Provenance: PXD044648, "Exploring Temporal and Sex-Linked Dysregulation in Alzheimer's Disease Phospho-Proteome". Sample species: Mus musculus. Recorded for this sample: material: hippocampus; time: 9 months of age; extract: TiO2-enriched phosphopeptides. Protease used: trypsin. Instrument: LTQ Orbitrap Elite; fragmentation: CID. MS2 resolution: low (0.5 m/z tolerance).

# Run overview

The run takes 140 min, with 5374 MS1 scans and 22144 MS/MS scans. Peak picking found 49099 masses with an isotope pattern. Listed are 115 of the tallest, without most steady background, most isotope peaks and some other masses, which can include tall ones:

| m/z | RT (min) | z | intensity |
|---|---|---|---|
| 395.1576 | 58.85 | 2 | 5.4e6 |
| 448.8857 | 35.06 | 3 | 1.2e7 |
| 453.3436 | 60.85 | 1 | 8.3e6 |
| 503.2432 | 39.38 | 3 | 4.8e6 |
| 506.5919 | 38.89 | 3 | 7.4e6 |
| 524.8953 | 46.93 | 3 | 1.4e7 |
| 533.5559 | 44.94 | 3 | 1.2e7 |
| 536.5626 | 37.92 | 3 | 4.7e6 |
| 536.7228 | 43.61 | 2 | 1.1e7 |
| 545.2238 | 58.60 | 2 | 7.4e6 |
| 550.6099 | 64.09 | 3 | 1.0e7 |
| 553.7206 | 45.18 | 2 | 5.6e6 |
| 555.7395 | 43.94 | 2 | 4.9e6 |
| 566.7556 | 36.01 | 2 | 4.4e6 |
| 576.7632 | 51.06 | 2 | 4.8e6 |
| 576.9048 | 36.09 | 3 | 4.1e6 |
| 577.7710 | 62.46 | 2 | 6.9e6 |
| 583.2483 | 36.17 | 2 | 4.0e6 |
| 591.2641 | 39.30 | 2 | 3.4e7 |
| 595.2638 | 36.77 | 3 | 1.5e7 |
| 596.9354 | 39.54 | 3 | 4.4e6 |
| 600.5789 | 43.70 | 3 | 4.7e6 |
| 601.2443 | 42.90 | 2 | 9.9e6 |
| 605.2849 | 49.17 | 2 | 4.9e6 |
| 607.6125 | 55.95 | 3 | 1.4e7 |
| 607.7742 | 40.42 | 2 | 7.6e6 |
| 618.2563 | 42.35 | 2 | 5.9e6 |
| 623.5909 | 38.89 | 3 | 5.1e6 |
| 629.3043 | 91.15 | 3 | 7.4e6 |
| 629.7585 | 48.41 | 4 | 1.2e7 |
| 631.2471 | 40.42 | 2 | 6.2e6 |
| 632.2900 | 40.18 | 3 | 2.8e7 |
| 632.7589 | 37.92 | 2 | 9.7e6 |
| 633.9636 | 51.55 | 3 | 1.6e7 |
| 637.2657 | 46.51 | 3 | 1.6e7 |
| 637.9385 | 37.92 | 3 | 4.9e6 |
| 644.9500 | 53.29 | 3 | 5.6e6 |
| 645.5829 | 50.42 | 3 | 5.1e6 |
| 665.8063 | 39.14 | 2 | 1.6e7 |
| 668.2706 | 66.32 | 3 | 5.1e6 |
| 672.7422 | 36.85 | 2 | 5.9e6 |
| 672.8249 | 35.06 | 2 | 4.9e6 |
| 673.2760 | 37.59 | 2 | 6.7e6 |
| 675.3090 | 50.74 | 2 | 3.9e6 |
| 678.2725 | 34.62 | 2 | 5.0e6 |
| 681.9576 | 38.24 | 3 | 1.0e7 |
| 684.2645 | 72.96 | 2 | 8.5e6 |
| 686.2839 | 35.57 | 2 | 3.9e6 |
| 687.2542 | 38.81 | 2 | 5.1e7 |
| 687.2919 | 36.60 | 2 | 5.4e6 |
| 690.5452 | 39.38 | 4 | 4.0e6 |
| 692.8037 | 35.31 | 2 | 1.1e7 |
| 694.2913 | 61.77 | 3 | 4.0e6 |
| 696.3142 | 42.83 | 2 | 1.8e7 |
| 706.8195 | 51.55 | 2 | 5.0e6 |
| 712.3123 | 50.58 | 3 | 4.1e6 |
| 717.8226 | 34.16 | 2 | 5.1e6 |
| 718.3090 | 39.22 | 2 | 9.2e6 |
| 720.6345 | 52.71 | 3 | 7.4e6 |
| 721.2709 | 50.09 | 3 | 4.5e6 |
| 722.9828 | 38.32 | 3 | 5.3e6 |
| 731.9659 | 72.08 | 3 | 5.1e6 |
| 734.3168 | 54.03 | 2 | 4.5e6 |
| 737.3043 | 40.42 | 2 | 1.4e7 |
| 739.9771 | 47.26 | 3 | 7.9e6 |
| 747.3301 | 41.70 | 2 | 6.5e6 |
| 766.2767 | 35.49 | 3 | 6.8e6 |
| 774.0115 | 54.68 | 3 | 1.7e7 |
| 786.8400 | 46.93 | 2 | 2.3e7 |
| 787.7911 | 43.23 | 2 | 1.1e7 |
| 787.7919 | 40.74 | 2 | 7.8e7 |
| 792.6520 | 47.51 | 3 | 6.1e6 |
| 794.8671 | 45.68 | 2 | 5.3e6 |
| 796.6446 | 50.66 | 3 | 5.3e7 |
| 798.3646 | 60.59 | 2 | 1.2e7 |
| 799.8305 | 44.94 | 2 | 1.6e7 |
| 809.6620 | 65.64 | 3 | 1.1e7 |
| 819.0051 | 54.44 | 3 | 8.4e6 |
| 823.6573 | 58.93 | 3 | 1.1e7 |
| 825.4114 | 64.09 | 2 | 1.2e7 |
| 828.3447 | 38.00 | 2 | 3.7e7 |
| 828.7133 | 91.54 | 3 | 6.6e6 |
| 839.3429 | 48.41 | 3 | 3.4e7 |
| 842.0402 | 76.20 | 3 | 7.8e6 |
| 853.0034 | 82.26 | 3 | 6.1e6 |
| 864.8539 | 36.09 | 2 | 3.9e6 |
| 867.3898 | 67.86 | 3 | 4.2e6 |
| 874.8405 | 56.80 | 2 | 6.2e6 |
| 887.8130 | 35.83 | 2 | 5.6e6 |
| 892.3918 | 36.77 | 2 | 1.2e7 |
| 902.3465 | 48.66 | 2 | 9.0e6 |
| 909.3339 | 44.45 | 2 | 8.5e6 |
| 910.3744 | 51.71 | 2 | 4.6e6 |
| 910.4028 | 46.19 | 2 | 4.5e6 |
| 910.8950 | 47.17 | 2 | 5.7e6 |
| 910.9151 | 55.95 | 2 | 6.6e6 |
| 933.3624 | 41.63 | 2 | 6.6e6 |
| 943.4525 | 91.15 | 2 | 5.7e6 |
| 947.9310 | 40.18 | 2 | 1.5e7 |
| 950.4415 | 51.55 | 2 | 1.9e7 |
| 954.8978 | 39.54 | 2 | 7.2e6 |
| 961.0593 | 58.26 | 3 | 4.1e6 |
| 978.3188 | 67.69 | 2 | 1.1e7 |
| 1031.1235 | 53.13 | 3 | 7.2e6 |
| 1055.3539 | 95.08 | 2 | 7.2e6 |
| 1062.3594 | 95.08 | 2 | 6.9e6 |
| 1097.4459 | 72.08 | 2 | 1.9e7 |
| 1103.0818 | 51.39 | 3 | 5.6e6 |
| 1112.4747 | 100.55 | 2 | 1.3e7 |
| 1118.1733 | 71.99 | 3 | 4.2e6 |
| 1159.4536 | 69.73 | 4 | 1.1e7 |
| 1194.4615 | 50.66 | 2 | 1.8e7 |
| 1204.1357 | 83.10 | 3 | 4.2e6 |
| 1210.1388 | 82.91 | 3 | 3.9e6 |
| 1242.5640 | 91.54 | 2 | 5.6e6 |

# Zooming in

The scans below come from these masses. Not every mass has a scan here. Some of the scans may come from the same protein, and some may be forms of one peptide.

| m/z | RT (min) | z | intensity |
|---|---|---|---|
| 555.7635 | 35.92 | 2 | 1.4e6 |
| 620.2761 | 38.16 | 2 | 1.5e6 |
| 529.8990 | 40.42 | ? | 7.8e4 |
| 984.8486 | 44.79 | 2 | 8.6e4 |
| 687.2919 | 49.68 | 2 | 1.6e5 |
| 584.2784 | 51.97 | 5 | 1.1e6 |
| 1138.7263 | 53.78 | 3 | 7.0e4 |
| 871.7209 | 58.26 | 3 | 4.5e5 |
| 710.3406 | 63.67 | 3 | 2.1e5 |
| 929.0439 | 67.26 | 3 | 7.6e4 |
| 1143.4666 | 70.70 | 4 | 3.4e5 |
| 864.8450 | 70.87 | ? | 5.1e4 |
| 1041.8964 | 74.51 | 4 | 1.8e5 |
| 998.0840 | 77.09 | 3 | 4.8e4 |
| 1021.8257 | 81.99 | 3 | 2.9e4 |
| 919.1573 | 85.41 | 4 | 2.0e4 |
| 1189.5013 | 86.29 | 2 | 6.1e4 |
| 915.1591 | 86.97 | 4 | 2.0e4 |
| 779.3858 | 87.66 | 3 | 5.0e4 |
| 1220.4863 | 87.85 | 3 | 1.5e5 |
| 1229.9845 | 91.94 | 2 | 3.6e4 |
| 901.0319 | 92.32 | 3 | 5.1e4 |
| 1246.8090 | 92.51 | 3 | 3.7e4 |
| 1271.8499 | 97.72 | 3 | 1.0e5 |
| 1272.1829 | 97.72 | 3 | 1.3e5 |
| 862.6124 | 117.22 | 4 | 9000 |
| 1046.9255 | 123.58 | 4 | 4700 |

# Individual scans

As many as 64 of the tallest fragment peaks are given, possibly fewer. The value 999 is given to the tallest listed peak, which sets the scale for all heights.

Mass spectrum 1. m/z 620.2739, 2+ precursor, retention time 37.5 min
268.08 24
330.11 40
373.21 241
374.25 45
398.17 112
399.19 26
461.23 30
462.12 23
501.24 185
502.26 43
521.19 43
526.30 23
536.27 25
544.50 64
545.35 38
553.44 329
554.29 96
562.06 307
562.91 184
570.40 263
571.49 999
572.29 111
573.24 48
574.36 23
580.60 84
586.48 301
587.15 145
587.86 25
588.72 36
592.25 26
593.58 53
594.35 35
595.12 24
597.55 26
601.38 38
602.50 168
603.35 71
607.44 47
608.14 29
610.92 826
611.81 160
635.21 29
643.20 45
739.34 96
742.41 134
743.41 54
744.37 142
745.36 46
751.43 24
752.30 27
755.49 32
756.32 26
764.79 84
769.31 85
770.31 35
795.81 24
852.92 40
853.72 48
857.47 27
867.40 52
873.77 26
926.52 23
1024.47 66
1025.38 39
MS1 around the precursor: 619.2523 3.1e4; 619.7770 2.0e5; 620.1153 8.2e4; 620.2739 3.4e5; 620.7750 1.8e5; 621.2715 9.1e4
Suggested sequence: SQS(+79.97)LQDQPTR (60%); alternatively S(+79.97)QSLQDQPTR (40%)
The doubt is over which residue is modified.
Fragment annotation (first sequence): 373.21 -> y3 +PTR; 501.24 -> y4 +Q; 744.37 -> y6 +QD; 857.47 -> y7 +L; 1024.47 -> y8 +S(+79.97); 739.34 -> b6; 867.40 -> b7 +Q; 926.52 -> y8-H3PO4; 398.17 -> b4-H3PO4; 526.30 -> b5-H3PO4; 769.31 -> b7-H3PO4; 571.49 -> precursor-H3PO4^2; 610.92 -> precursor-H2O^2; 374.25 -> y3 iso1; 399.19 -> b4-H3PO4 iso1; 502.26 -> y4 iso1; 745.36 -> y6 iso1; 770.31 -> b7-H3PO4 iso1; 1025.38 -> y8 iso1

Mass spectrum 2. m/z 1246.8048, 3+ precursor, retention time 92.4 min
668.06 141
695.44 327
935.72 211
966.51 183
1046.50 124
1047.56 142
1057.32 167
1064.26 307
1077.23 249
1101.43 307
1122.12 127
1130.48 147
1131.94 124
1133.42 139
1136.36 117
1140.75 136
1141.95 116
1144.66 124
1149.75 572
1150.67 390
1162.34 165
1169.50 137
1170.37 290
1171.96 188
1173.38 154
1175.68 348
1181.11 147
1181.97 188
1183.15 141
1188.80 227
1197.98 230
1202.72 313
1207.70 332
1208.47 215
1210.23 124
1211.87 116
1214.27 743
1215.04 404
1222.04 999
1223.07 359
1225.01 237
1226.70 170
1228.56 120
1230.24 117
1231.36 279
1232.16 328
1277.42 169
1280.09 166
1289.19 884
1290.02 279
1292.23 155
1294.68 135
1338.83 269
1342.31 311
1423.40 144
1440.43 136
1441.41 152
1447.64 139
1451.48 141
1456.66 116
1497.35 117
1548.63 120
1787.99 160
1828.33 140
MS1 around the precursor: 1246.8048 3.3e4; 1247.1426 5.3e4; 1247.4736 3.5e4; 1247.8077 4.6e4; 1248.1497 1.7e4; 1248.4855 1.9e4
Suggested sequence: QQES(+79.97)DDS(+79.97)LVDYGEGGEGQFNEDGS(+79.97)FIGQYTVK (65%); alternatively QQES(+79.97)DDS(+79.97)LVDYGEGGEGQFNEDGSFIGQYT(+79.97)VK (5%); alternatively anything else (30%)
The doubt is over which residue is modified.
Fragment annotation (first sequence): 695.44 -> y6; 1294.68 -> y11; 1057.32 -> y19^2; 1289.19 -> y23^2; 1338.83 -> y24^2 +V; 668.06 -> b5; 1162.34 -> b9; 1277.42 -> b10 +D; 1440.43 -> b11 +Y; 1497.35 -> b12 +G; 1101.43 -> b19^2; 1064.26 -> b9-H3PO4; 935.72 -> y16^2 or b16^2; 1149.75 -> y21^2 or b20-H2O^2; 1231.36 -> b22-H3PO4^2 or y22^2; 1423.40 -> b11-NH3 or y12; 1214.27 -> precursor-H3PO4^3; 1441.41 -> b11 iso1

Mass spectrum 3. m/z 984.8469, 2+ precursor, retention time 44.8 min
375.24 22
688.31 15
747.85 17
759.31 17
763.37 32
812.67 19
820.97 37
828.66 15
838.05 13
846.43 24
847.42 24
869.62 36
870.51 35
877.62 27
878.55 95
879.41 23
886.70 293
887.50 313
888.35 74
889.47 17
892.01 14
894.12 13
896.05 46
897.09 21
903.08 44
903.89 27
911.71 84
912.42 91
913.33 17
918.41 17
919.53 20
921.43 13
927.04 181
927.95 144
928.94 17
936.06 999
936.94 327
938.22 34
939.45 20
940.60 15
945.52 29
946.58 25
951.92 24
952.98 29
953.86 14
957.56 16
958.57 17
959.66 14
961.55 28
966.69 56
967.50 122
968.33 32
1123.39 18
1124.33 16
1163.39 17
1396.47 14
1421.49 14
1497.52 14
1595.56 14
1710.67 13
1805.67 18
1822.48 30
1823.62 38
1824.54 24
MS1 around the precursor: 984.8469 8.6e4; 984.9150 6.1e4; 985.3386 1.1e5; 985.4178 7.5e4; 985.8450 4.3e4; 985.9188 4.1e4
Suggested sequence: DDDEFHKS(+79.97)ES(+79.97)EDSIR (80%); alternatively DDDEFHKS(+79.97)ESEDS(+79.97)IR (15%)
The doubt is over which residue is modified.
Fragment annotation (first sequence): 375.24 -> y3 +SIR; 927.04 -> y14^2; 887.50 -> b7; 688.31 -> y6-H3PO4; 763.37 -> y12-H3PO4^2; 820.97 -> y13-H3PO4^2; 878.55 -> y14-H3PO4^2; 936.06 -> precursor-H3PO4^2; 888.35 -> b7 iso1

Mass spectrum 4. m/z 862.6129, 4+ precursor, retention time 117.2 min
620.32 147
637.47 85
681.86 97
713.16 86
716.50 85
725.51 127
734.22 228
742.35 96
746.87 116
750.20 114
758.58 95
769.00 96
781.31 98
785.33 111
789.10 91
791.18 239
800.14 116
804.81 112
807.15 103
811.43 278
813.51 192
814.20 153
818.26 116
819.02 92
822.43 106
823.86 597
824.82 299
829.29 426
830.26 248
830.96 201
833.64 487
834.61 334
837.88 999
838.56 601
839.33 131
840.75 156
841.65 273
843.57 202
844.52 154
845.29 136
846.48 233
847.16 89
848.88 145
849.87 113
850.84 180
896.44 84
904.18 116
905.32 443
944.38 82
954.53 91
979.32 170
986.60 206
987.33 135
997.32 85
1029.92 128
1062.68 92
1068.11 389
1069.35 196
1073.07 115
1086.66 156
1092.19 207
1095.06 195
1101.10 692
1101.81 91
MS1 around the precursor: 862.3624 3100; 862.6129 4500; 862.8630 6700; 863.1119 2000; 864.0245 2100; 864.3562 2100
Suggested sequence: no peptide assigned

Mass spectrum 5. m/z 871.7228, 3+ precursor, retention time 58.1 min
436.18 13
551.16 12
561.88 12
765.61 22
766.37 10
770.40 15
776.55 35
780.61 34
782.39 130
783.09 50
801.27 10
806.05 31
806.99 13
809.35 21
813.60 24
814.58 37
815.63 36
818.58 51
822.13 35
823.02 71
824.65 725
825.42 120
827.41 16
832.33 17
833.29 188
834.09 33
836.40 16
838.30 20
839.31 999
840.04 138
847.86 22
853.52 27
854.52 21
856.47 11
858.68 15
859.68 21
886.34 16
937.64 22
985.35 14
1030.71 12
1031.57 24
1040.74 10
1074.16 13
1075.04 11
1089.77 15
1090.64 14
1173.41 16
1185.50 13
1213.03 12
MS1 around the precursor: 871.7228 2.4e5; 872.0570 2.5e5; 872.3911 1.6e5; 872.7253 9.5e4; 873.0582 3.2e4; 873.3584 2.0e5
Suggested sequence: TS(+79.97)PTSGEGTRPGGIIHVYGDDSSDK (65%); alternatively TSPT(+79.97)SGEGTRPGGIIHVYGDDSSDK (10%); alternatively TSPTS(+79.97)GEGTRPGGIIHVYGDDSSDK (10%); alternatively T(+79.97)SPTSGEGTRPGGIIHVYGDDSSDK (10%)
The doubt is over which residue is modified.
Fragment annotation (first sequence): 780.61 -> y15^2; 782.39 -> y23^3; 838.30 -> y24^3 +S(+79.97); 839.31 -> precursor-H3PO4^3

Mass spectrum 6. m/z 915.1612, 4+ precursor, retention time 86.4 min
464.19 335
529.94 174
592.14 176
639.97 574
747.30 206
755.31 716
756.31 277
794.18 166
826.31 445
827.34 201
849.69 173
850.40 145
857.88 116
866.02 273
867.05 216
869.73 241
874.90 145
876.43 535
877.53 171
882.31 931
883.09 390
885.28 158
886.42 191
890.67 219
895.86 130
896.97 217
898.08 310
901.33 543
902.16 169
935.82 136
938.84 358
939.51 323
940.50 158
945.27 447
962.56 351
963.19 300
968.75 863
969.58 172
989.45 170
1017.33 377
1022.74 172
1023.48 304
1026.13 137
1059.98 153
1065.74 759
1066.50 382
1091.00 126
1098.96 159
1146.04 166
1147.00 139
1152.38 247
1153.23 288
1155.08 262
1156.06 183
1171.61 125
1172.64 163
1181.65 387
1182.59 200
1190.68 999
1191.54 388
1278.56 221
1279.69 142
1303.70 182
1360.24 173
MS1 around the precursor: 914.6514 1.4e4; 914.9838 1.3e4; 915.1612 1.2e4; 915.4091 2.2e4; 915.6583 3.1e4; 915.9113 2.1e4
Suggested sequence: EHM(+15.99)MDGVTTRTFC(+57.02)GT(+79.97)PDYIAPEIIAYQPYGK (50%); alternatively EHM(+15.99)MDGVT(+79.97)TRTFC(+57.02)GTPDYIAPEIIAYQPYGK (10%); alternatively EHMM(+15.99)DGVTTRT(+79.97)FC(+57.02)GTPDYIAPEIIAYQPYGK (5%); alternatively EHM(+15.99)MDGVTT(+79.97)RTFC(+57.02)GTPDYIAPEIIAYQPYGK (5%); alternatively anything else (30%)
The doubt is over which residue is modified.
Fragment annotation (first sequence): 464.19 -> y4; 592.14 -> y5 +Q; 755.31 -> y6 +Y; 826.31 -> y7 +A; 939.51 -> y8 +I; 1181.65 -> y10 +EI; 1278.56 -> y11 +P; 1017.33 -> b17^2; 1155.08 -> b19^2 +YI; 1190.68 -> b20^2 +A; 1303.70 -> b22^2 +PE; 1360.24 -> b23^2 +I; 968.75 -> b25^3 +IA; 1065.74 -> b27^3 +YQ; 1152.38 -> b29^3 +PY; 989.45 -> y18-H3PO4^2; 1146.04 -> b19-H2O^2; 639.97 -> b16^3 or y11^2; 890.67 -> precursor-H3PO4^4; 756.31 -> y6 iso1; 827.34 -> y7 iso1; 940.50 -> y8 iso1; 1182.59 -> y10 iso1; 1279.69 -> y11 iso1

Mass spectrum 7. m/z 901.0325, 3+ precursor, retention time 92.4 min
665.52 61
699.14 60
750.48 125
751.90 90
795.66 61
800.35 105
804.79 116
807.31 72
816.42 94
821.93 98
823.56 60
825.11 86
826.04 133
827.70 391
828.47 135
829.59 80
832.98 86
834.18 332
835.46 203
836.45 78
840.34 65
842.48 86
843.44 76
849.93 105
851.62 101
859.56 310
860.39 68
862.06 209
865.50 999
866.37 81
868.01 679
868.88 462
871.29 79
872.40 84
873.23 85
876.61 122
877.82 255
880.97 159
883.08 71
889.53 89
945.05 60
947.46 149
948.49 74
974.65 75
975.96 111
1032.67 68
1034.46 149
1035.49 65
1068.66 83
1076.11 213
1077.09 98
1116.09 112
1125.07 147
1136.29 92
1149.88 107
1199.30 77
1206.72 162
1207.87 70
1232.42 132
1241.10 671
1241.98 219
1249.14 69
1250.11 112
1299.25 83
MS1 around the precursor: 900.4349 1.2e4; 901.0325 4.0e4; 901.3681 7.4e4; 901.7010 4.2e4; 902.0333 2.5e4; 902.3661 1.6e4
Suggested sequence: DKEET(+79.97)EGNESS(+79.97)EATSPVNAIYSLA (15%); alternatively DKEETEGNES(+79.97)S(+79.97)EATSPVNAIYSLA (15%); alternatively DKEET(+79.97)EGNES(+79.97)SEATSPVNAIYSLA (15%); alternatively DKEET(+79.97)EGNESSEATS(+79.97)PVNAIYSLA (10%); alternatively anything else (45%)
The doubt is over which residue is modified.
Fragment annotation (first sequence): 947.46 -> y9; 1034.46 -> y10 +S; 1199.30 -> b10; 834.18 -> b14^2; 975.96 -> b17^2 +SPV; 1068.66 -> b19^2 +NA; 1125.07 -> b20^2 +I; 1250.11 -> b22^2 +YS; 699.14 -> b12-H3PO4^2; 1076.11 -> b20-H3PO4^2; 1241.10 -> b22-H2O^2; 1206.72 -> y12 or b21^2; 868.01 -> precursor-H3PO4^3; 948.49 -> y9 iso1; 1035.49 -> y10 iso1

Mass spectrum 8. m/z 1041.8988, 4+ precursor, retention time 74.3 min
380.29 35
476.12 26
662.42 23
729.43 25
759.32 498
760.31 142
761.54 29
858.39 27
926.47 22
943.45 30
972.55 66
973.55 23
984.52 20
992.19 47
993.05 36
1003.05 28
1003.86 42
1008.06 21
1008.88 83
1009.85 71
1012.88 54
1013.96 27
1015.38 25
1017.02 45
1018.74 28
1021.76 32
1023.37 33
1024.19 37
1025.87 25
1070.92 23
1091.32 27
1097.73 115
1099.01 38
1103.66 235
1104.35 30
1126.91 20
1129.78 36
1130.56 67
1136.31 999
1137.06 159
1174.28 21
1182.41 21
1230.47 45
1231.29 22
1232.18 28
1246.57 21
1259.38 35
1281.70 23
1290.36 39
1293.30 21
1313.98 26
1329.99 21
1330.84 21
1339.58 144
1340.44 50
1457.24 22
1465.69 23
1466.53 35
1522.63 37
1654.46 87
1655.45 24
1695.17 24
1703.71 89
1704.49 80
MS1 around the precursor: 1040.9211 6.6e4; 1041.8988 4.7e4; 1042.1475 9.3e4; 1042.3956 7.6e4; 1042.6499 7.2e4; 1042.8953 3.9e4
Suggested sequence: EET(+79.97)EYEYS(+79.97)GSEEEDDSHGEEGEPSSIMNVPGESTLR (15%); alternatively EET(+79.97)EYEYSGSEEEDDS(+79.97)HGEEGEPSSIMNVPGESTLR (10%); alternatively EET(+79.97)EYEYSGS(+79.97)EEEDDSHGEEGEPSSIMNVPGESTLR (10%); alternatively EETEYEYS(+79.97)GSEEEDDS(+79.97)HGEEGEPSSIMNVPGESTLR (5%); alternatively anything else (60%)
The doubt is over which residue is modified.
Fragment annotation (first sequence): 476.12 -> y4; 662.42 -> y6 +GE; 759.32 -> y7 +P; 380.29 -> y7^2; 858.39 -> y8 +V; 972.55 -> y9 +N; 1103.66 -> y10 +M; 1024.19 -> b7; 1246.57 -> b20^2; 1339.58 -> b22^2 +GE; 1703.71 -> b29^2; 1136.31 -> b29^3; 1290.36 -> b22-H3PO4^2; 1654.46 -> b28^2 or b29-H3PO4^2; 760.31 -> y7 iso1; 973.55 -> y9 iso1

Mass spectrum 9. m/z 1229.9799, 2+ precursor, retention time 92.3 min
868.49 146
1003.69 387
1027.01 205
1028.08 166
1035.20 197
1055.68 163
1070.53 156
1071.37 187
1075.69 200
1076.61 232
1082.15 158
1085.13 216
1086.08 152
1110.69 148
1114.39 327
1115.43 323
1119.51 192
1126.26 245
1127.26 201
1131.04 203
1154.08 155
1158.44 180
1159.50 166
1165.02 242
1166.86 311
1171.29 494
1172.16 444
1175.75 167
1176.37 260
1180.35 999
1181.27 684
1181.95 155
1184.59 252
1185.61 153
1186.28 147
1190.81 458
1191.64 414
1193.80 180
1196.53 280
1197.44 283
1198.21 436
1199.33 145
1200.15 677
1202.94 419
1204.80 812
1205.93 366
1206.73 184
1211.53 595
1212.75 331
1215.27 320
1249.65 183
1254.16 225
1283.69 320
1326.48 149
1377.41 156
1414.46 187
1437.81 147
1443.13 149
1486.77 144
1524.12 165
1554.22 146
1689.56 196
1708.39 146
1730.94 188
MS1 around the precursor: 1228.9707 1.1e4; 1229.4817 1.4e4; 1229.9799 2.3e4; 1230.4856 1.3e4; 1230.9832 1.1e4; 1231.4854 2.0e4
Suggested sequence: EETEGNES(+79.97)SEATS(+79.97)PVNAIYSLA via the M+1 peak (15%); alternatively EETEGNESS(+79.97)EATS(+79.97)PVN(+0.98)AIYSLA (10%); alternatively EET(+79.97)EGNESSEATS(+79.97)PVNAIYSLA via the M+1 peak (5%); alternatively EETEGNESS(+79.97)EATS(+79.97)PVNAIYSLA via the M+1 peak (5%); alternatively anything else (65%)
Fragment annotation (first sequence): 1114.39 -> y10; 1215.27 -> y11 +T; 1197.44 -> y11-H2O; 1154.08 -> b10-H2O; 1180.35 -> precursor-H3PO4^2

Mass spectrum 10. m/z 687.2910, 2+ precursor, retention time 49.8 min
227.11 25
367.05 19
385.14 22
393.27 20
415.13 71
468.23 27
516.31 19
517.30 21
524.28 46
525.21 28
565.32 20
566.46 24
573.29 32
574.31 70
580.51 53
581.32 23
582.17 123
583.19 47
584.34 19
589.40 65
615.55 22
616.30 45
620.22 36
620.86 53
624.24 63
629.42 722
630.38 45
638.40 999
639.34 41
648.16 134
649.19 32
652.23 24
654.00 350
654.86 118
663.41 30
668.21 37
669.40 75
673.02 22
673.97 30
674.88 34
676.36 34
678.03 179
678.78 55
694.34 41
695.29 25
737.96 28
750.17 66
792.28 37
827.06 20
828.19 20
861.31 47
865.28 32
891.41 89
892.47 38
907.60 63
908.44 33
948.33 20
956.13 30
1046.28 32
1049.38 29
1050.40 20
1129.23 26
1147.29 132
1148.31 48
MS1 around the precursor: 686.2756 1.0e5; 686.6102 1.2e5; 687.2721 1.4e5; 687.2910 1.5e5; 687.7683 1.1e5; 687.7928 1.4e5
Suggested sequence: LDSS(+79.97)PVLS(+79.97)PGNK (50%); alternatively LDS(+79.97)SPVLS(+79.97)PGNK (50%)
The doubt is over which residue is modified.
Fragment annotation (first sequence): 415.13 -> y4; 582.17 -> y5 +S(+79.97); 891.41 -> y8 +PVL; 792.28 -> b7; 385.14 -> b4-H3PO4; 694.34 -> b7-H3PO4; 861.31 -> b8-H3PO4; 638.40 -> precursor-H3PO4^2; 678.03 -> precursor-H2O^2; 583.19 -> y5 iso1; 892.47 -> y8 iso1

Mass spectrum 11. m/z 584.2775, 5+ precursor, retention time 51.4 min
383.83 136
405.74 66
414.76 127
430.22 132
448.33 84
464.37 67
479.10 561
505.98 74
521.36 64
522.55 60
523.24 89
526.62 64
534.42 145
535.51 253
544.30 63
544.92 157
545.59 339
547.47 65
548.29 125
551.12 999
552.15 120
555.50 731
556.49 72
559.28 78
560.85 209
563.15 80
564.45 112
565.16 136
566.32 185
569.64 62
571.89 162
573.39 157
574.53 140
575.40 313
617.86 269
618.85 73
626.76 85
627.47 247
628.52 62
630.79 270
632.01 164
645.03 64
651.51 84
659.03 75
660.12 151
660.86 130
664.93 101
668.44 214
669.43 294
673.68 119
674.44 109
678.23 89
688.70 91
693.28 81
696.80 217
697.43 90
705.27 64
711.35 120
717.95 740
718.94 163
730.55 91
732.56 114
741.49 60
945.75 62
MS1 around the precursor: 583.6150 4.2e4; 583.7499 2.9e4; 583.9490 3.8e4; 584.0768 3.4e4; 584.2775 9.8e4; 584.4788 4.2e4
Suggested sequence: no peptide assigned

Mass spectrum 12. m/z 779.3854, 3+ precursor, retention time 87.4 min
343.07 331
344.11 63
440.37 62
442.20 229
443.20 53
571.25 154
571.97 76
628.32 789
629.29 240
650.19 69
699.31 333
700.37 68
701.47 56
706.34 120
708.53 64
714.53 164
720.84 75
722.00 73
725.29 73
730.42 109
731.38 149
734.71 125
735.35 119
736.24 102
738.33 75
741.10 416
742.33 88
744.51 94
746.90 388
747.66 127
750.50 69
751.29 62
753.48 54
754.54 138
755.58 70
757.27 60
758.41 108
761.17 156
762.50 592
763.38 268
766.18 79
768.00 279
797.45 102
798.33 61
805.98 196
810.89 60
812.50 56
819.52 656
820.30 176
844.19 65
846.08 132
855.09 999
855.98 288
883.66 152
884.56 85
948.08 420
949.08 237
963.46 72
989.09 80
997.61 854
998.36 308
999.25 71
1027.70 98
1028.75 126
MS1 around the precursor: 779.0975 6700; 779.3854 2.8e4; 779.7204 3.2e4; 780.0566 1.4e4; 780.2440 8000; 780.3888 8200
Suggested sequence: T(+79.97)ALPTSGSSTGELELLAGEVPAR (40%); alternatively TALPTS(+79.97)GSSTGELELLAGEVPAR (25%); alternatively TALPT(+79.97)SGSSTGELELLAGEVPAR (15%); alternatively anything else (20%)
The doubt is over which residue is modified.
Fragment annotation (first sequence): 343.07 -> y3 +PAR; 442.20 -> y4 +V; 571.25 -> y5 +E; 628.32 -> y6 +G; 699.31 -> y7 +A; 812.50 -> y8 +L; 706.34 -> b14^2; 819.52 -> b16^2 +LL; 855.09 -> b17^2 +A; 883.66 -> b18^2 +G; 948.08 -> b19^2 +E; 997.61 -> b20^2 +V; 846.08 -> b17-H2O^2; 762.50 -> y15-H2O^2 or b15^2; 805.98 -> b17-H3PO4^2 or y16-H2O^2; 746.90 -> precursor-H3PO4^3; 443.20 -> y4 iso1; 629.29 -> y6 iso1; 700.37 -> y7 iso1

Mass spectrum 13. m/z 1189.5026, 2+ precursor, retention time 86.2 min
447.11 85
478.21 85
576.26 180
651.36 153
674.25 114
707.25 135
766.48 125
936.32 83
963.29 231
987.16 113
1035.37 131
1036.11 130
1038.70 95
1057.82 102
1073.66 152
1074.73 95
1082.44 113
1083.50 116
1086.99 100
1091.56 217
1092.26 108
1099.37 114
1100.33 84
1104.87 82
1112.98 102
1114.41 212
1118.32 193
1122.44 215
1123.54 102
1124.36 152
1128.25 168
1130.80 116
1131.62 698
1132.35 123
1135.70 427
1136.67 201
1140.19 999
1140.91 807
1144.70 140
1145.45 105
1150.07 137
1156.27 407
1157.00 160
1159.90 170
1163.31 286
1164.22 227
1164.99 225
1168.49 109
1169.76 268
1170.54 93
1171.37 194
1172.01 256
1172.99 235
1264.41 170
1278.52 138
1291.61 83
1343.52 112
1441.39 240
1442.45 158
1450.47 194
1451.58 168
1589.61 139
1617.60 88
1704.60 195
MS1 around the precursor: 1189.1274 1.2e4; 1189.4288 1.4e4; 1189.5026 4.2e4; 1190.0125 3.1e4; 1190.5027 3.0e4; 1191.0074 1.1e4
Suggested sequence: EETEGNESSEATS(+79.97)PVNAIYSLA (60%); alternatively anything else (40%)
Fragment annotation: 1114.41 -> y10; 1589.61 -> y15; 963.29 -> b9; 1092.26 -> b10 +E; 1163.31 -> b11 +A; 1264.41 -> b12 +T; 1145.45 -> b11-H2O; 1140.19 -> precursor-H3PO4^2; 1164.22 -> b11 iso1

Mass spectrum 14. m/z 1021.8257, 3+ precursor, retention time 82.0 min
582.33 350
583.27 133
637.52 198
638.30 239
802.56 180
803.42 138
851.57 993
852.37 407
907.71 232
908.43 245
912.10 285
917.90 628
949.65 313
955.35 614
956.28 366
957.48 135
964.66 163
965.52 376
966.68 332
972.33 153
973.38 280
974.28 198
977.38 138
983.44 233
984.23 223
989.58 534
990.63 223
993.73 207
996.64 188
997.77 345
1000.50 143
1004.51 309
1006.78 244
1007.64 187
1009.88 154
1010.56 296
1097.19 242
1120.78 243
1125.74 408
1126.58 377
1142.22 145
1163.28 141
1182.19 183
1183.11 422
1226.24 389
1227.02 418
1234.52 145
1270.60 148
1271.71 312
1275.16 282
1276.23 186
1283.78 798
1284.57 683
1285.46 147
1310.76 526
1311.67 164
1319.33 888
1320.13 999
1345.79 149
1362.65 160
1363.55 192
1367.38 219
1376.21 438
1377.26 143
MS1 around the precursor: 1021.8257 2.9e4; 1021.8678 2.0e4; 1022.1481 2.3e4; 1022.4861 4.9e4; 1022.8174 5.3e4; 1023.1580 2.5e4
Suggested sequence: SLLLADSNGYTNLPDVVQPSHS(+79.97)PTENSK (55%); alternatively SLLLADSNGYTNLPDVVQPS(+79.97)HSPTENSK (15%); alternatively SLLLADSNGYTNLPDVVQPSHSPTENS(+79.97)K (10%); alternatively SLLLADSNGYTNLPDVVQPSHSPT(+79.97)ENSK (5%)
The doubt is over which residue is modified.
Fragment annotation (first sequence): 1163.28 -> y10; 582.33 -> y10^2; 851.57 -> y15^2; 1097.19 -> y19^2; 1125.74 -> y20^2 +G; 1226.24 -> y22^2 +SN; 1283.78 -> y23^2 +D; 1319.33 -> y24^2 +A; 955.35 -> y26^3 +LL; 1362.65 -> b13; 802.56 -> y15-H3PO4^2 or y14^2; 989.58 -> precursor-H3PO4^3

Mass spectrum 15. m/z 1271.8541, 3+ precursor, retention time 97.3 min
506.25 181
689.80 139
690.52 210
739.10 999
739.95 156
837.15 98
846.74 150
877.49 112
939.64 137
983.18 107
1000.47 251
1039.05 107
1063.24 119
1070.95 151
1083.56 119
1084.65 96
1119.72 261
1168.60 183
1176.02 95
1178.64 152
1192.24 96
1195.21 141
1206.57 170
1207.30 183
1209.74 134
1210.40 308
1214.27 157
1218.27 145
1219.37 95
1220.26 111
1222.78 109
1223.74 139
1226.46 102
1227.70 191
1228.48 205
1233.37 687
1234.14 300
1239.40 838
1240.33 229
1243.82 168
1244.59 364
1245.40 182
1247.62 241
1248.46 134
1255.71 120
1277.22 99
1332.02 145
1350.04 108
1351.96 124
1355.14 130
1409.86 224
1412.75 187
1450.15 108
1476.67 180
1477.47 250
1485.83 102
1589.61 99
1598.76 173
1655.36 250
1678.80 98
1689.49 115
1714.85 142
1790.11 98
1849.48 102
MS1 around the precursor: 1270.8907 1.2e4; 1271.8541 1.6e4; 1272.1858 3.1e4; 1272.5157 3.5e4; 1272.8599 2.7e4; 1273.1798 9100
Suggested sequence: AEEEEC(+57.02)ENDGVGGSLLC(+57.02)S(+79.97)YGTPPDS(+79.97)PGNLLSFPR (45%); alternatively AEEEEC(+57.02)ENDGVGGSLLC(+57.02)SYGT(+79.97)PPDS(+79.97)PGNLLSFPR (25%); alternatively AEEEEC(+57.02)ENDGVGGSLLC(+57.02)SY(+79.97)GTPPDS(+79.97)PGNLLSFPR (20%)
The doubt is over which residue is modified.
Fragment annotation (first sequence): 506.25 -> y4; 1000.47 -> y9; 1476.67 -> y13; 739.10 -> y13^2; 983.18 -> y17^2; 1063.24 -> y18^2 +C(+57.02); 1119.72 -> y19^2 +L; 1176.02 -> y20^2 +L; 1218.27 -> b22^2; 1227.70 -> y23-H3PO4^2; 1244.59 -> b11-H2O; 1689.49 -> b16 or b31-H2O^2; 1239.40 -> precursor-H3PO4^3; 1245.40 -> b11-H2O iso1

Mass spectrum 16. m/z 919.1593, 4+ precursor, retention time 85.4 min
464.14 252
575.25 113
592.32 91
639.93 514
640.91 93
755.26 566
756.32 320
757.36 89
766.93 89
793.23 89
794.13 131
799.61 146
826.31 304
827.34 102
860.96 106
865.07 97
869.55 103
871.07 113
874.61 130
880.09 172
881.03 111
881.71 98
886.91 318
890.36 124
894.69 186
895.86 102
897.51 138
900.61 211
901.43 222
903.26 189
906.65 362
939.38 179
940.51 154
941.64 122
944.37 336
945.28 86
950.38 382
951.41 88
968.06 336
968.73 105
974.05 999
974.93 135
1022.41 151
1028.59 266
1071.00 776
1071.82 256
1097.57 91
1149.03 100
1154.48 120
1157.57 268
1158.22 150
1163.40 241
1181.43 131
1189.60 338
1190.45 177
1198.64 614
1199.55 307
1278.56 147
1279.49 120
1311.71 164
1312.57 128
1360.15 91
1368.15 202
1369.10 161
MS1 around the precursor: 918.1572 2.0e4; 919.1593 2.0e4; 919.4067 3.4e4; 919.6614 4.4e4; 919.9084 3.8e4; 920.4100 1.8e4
Suggested sequence: EHM(+15.99)M(+15.99)DGVTTRTFC(+57.02)GT(+79.97)PDYIAPEIIAYQPYGK (60%); alternatively EHM(+15.99)M(+15.99)DGVTTRT(+79.97)FC(+57.02)GTPDYIAPEIIAYQPYGK (10%); alternatively EHM(+15.99)M(+15.99)DGVTT(+79.97)RTFC(+57.02)GTPDYIAPEIIAYQPYGK (10%); alternatively EHM(+15.99)M(+15.99)DGVT(+79.97)TRTFC(+57.02)GTPDYIAPEIIAYQPYGK (10%)
The doubt is over which residue is modified.
Fragment annotation (first sequence): 464.14 -> y4; 592.32 -> y5 +Q; 755.26 -> y6 +Y; 826.31 -> y7 +A; 939.38 -> y8 +I; 1181.43 -> y10 +EI; 1278.56 -> y11 +P; 639.93 -> y11^2; 871.07 -> y15^2; 1198.64 -> b20^2; 1368.15 -> b23^2 +PEI; 950.38 -> b24^3 +I; 974.05 -> b25^3 +A; 1071.00 -> b27^3 +YQ; 1189.60 -> b20-H2O^2; 1163.40 -> b19^2 or y10-H2O; 1311.71 -> b22^2 or y22-H2O^2; 894.69 -> precursor-H3PO4^4; 756.32 -> y6 iso1; 827.34 -> y7 iso1; 1279.49 -> y11 iso1

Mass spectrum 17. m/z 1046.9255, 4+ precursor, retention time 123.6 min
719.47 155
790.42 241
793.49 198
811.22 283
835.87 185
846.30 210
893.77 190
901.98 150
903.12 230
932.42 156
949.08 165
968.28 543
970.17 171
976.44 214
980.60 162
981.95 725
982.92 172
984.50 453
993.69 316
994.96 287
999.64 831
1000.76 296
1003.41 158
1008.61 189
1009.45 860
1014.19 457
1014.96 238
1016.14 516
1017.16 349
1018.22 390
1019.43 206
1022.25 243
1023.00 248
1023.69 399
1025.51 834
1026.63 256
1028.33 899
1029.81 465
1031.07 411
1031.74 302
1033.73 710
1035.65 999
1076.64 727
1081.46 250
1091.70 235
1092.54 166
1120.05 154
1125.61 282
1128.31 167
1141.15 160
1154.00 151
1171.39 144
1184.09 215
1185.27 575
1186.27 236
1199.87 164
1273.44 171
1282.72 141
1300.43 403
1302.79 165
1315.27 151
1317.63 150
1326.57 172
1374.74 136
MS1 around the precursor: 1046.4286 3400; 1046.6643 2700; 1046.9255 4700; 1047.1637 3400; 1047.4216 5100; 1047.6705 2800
Suggested sequence: none found

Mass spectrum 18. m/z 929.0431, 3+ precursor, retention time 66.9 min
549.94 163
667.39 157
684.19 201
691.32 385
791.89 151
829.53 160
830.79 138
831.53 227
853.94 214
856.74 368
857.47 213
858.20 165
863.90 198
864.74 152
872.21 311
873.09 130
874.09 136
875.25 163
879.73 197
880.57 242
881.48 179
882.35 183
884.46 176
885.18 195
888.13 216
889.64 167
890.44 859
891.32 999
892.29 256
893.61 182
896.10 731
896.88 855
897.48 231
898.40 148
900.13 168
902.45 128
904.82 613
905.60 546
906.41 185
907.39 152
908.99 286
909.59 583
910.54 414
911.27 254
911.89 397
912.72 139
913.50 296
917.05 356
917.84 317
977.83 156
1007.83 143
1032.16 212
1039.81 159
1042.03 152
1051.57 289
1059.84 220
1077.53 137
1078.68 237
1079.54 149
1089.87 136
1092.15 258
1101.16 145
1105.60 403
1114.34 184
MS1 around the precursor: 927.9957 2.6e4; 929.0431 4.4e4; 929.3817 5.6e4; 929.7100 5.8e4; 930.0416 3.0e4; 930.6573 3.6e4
Suggested sequence: QSQIQVFEDGADTTS(+79.97)PET(+79.97)PDSSASK (45%); alternatively QSQIQVFEDGADTT(+79.97)SPET(+79.97)PDSSASK (10%); alternatively QSQIQVFEDGADT(+79.97)TS(+79.97)PETPDSSASK (10%); alternatively QSQIQVFEDGADT(+79.97)TSPET(+79.97)PDSSASK (5%); alternatively anything else (30%)
The doubt is over which residue is modified.
Fragment annotation (first sequence): 691.32 -> y7; 872.21 -> y8 +T(+79.97); 791.89 -> y14^2; 913.50 -> y17^2 +DGA; 977.83 -> y18^2 +E; 1051.57 -> y19^2 +F; 1101.16 -> y20^2 +V; 831.53 -> b7; 684.19 -> b6 or y12^2; 896.88 -> precursor-H3PO4^3; 873.09 -> y8 iso1

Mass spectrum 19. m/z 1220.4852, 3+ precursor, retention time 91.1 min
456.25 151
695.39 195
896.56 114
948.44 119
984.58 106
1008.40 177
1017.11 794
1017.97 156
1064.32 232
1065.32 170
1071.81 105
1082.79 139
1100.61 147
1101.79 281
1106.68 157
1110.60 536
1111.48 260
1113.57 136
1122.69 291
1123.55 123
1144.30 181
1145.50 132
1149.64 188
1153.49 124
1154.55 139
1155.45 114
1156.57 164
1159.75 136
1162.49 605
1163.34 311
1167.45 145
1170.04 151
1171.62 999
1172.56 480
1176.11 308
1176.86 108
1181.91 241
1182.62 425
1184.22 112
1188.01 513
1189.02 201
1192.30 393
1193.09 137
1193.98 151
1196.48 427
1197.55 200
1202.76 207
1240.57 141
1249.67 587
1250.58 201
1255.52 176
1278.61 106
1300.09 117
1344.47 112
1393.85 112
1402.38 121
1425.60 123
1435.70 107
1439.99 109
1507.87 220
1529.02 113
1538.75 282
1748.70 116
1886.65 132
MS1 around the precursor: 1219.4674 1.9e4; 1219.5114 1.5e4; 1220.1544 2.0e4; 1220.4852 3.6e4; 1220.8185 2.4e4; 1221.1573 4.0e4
Suggested sequence: QQESDDS(+79.97)LVDYGEGGEGQFNEDGS(+79.97)FIGQYTVK via the M+1 peak (45%); alternatively QQES(+79.97)DDSLVDYGEGGEGQFNEDGS(+79.97)FIGQYTVK via the M+1 peak (15%); alternatively QQESDDS(+79.97)LVDYGEGGEGQFNEDGSFIGQYT(+79.97)VK via the M+1 peak (5%); alternatively anything else (35%)
The doubt is over which residue is modified.
Fragment annotation (first sequence): 695.39 -> y6; 1122.69 -> y9 +S(+79.97)FI; 1240.57 -> b22^2; 456.25 -> b4-NH3; 984.58 -> b9-H3PO4; 1748.70 -> b17-H3PO4; 1182.62 -> y22-H3PO4^2 or b21^2; 1123.55 -> y9 iso1

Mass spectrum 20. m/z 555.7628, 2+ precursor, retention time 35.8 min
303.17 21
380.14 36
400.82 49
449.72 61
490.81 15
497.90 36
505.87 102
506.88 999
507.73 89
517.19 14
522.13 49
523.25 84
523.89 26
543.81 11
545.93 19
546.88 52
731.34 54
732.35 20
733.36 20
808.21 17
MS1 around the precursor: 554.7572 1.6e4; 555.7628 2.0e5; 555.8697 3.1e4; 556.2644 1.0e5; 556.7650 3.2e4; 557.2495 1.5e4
Suggested sequence: VIS(+79.97)PSEDRK (95%)
Fragment annotation: 303.17 -> y2 +RK; 731.34 -> y6; 449.72 -> y7^2 +S(+79.97); 380.14 -> b3 +VIS(+79.97); 808.21 -> b7; 400.82 -> y7-H3PO4^2; 506.88 -> precursor-H3PO4^2; 546.88 -> precursor-H2O^2; 732.35 -> y6 iso1

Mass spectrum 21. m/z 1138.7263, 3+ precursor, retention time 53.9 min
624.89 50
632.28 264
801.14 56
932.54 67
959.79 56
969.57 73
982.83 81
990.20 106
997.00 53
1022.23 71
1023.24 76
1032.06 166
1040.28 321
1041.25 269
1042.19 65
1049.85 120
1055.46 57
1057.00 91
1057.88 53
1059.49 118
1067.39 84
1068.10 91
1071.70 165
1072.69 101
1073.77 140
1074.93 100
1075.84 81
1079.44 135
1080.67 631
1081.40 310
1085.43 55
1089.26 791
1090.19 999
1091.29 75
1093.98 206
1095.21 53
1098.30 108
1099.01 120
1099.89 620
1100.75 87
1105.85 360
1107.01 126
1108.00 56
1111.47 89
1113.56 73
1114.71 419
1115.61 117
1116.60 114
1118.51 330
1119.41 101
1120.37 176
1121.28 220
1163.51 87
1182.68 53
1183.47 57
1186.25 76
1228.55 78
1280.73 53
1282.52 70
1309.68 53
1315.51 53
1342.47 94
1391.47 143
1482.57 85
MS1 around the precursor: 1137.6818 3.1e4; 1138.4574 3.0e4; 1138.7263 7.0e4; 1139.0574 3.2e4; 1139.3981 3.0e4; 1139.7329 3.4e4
Suggested sequence: AMDYSSSSEEVES(+79.97)S(+79.97)EEEEEEGDGEPSEGSR via the M+1 peak (35%); alternatively anything else (65%)
Fragment annotation: 632.28 -> y6; 990.20 -> y10; 624.89 -> y12^2 +EE; 1049.85 -> y18^2; 1114.71 -> y19^2 +E; 1228.55 -> y21^2 +EV; 1315.51 -> b12; 1482.57 -> b13 +S(+79.97); 1099.01 -> b19-H3PO4^2; 1163.51 -> b20-H3PO4^2; 1342.47 -> b24-H3PO4^2; 1059.49 -> a10; 1391.47 -> b24^2 or b25-H3PO4^2; 1105.85 -> precursor-H3PO4^3

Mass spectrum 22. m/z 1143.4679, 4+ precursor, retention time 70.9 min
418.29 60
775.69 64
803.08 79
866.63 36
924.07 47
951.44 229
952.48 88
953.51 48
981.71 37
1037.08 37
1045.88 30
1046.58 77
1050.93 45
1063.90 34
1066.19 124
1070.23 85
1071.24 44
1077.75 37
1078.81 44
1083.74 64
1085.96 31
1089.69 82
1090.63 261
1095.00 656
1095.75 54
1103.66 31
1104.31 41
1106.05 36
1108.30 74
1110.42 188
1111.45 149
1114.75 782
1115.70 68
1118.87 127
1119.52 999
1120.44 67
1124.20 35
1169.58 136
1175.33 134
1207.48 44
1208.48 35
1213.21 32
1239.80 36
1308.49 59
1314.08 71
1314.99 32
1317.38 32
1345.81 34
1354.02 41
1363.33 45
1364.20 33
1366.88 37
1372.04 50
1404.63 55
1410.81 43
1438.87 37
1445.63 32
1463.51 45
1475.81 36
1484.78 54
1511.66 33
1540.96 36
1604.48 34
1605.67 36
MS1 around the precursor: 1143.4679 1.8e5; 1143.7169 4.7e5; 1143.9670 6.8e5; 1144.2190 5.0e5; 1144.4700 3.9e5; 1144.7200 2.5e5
Suggested sequence: no reliable match

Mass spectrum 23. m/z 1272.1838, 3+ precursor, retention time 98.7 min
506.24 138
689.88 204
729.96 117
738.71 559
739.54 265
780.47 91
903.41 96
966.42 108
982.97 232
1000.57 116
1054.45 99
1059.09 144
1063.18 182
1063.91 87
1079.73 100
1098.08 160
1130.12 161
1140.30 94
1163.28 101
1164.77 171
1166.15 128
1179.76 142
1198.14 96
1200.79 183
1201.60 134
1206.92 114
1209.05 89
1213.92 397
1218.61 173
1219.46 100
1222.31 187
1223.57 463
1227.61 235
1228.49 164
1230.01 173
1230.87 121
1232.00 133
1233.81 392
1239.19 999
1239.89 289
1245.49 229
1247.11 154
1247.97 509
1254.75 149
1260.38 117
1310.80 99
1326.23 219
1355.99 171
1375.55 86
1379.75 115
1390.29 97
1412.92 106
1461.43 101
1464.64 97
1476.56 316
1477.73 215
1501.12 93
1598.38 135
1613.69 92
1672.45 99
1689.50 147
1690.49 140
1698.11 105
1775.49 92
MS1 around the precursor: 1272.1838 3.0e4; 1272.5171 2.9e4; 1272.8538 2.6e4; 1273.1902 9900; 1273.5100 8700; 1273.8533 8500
Suggested sequence: AEEEEC(+57.02)ENDGVGGSLLC(+57.02)S(+79.97)YGTPPDS(+79.97)PGNLLSFPR via the M+1 peak (40%); alternatively AEEEEC(+57.02)ENDGVGGSLLC(+57.02)SYGT(+79.97)PPDS(+79.97)PGNLLSFPR via the M+1 peak (35%); alternatively anything else (25%)
The doubt is over which residue is modified.
Fragment annotation (first sequence): 506.24 -> y4; 903.41 -> y8; 1000.57 -> y9 +P; 1379.75 -> y12 +PDS(+79.97); 1476.56 -> y13 +P; 738.71 -> y13^2; 982.97 -> y17^2; 1063.18 -> y18^2 +C(+57.02); 1247.97 -> y22^2; 1326.23 -> y24^2 +VG; 1613.69 -> y29^2; 1163.28 -> b10; 1598.38 -> b29^2; 1698.11 -> b31^2 +LS; 1227.61 -> y23-H3PO4^2; 1245.49 -> b11-NH3; 1209.05 -> b22-H2O^2; 1689.50 -> b16 or b31-H2O^2; 1239.19 -> precursor-H3PO4^3; 1477.73 -> y13 iso1

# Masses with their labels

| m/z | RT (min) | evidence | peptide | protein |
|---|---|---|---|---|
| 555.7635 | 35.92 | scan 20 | VIS(+79.97)PSEDRK | Prkca |
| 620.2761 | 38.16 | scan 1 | SQS(+79.97)LQDQPTR (site uncertain) | Mink1 |
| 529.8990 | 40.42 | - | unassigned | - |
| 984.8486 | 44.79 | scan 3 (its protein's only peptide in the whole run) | DDDEFHKS(+79.97)ES(+79.97)EDSIR (site uncertain) | Scn1a (rests on one peptide) |
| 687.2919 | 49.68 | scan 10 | LDSS(+79.97)PVLS(+79.97)PGNK (site uncertain) | Mink1 |
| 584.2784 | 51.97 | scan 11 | unassigned | - |
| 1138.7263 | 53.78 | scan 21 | AMDYSSSSEEVES(+79.97)S(+79.97)EEEEEEGDGEPSEGSR via the M+1 peak (only a guess) | Mink1, if the peptide is right |
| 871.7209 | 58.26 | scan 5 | TS(+79.97)PTSGEGTRPGGIIHVYGDDSSDK (site uncertain) | Mapk8ip3 |
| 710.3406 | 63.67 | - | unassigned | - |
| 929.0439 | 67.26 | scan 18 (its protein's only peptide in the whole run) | QSQIQVFEDGADTTS(+79.97)PET(+79.97)PDSSASK (only a guess) | Dctn1, if the peptide is right (rests on one peptide) |
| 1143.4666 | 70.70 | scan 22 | unassigned | - |
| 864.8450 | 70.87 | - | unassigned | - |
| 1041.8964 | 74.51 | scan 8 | EET(+79.97)EYEYS(+79.97)GSEEEDDSHGEEGEPSSIMNVPGESTLR (only a guess) | Mink1, if the peptide is right |
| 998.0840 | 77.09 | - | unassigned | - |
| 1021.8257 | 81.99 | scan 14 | SLLLADSNGYTNLPDVVQPSHS(+79.97)PTENSK (site uncertain) | Mink1 |
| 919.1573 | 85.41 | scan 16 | EHM(+15.99)M(+15.99)DGVTTRTFC(+57.02)GT(+79.97)PDYIAPEIIAYQPYGK (site uncertain) | Prkca |
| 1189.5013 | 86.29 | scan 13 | EETEGNESSEATS(+79.97)PVNAIYSLA (uncertain) | Nfasc, if the peptide is right |
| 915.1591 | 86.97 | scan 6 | EHM(+15.99)MDGVTTRTFC(+57.02)GT(+79.97)PDYIAPEIIAYQPYGK (uncertain) | Prkca, if the peptide is right |
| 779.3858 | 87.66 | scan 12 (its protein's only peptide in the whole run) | T(+79.97)ALPTSGSSTGELELLAGEVPAR (only a guess) | Epn1, if the peptide is right (rests on one peptide) |
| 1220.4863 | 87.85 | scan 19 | QQESDDS(+79.97)LVDYGEGGEGQFNEDGS(+79.97)FIGQYTVK via the M+1 peak (only a guess) | Nfasc, if the peptide is right |
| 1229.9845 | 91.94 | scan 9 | EETEGNES(+79.97)SEATS(+79.97)PVNAIYSLA via the M+1 peak (only a guess) | Nfasc, if the peptide is right |
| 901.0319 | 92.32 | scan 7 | DKEET(+79.97)EGNESS(+79.97)EATSPVNAIYSLA (only a guess) | Nfasc, if the peptide is right |
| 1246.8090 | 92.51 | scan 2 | QQES(+79.97)DDS(+79.97)LVDYGEGGEGQFNEDGS(+79.97)FIGQYTVK (uncertain) | Nfasc, if the peptide is right |
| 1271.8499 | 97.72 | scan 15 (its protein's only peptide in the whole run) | AEEEEC(+57.02)ENDGVGGSLLC(+57.02)S(+79.97)YGTPPDS(+79.97)PGNLLSFPR (site uncertain) | Pip4k2b (rests on one peptide) |
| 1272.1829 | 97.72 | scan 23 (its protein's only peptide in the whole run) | AEEEEC(+57.02)ENDGVGGSLLC(+57.02)S(+79.97)YGTPPDS(+79.97)PGNLLSFPR via the M+1 peak (only a guess) | Pip4k2b, if the peptide is right (rests on one peptide) |
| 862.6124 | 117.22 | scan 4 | unassigned | - |
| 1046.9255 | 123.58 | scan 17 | unassigned | - |

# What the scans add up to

- Scans 1, 10 and 14: 3 peptides of Misshapen-like kinase 1 (Mink1, Q9JM52). These scans cover residues 601-610, 743-754 and 873-900 of its 1308 residues. Scans 8 and 21 may belong here too.
- Scans 16 and 20: 2 peptides of Protein kinase C alpha type (Prkca, P20444). These scans cover residues 317-325 and 487-517 of its 672 residues. Scan 6 may belong here too.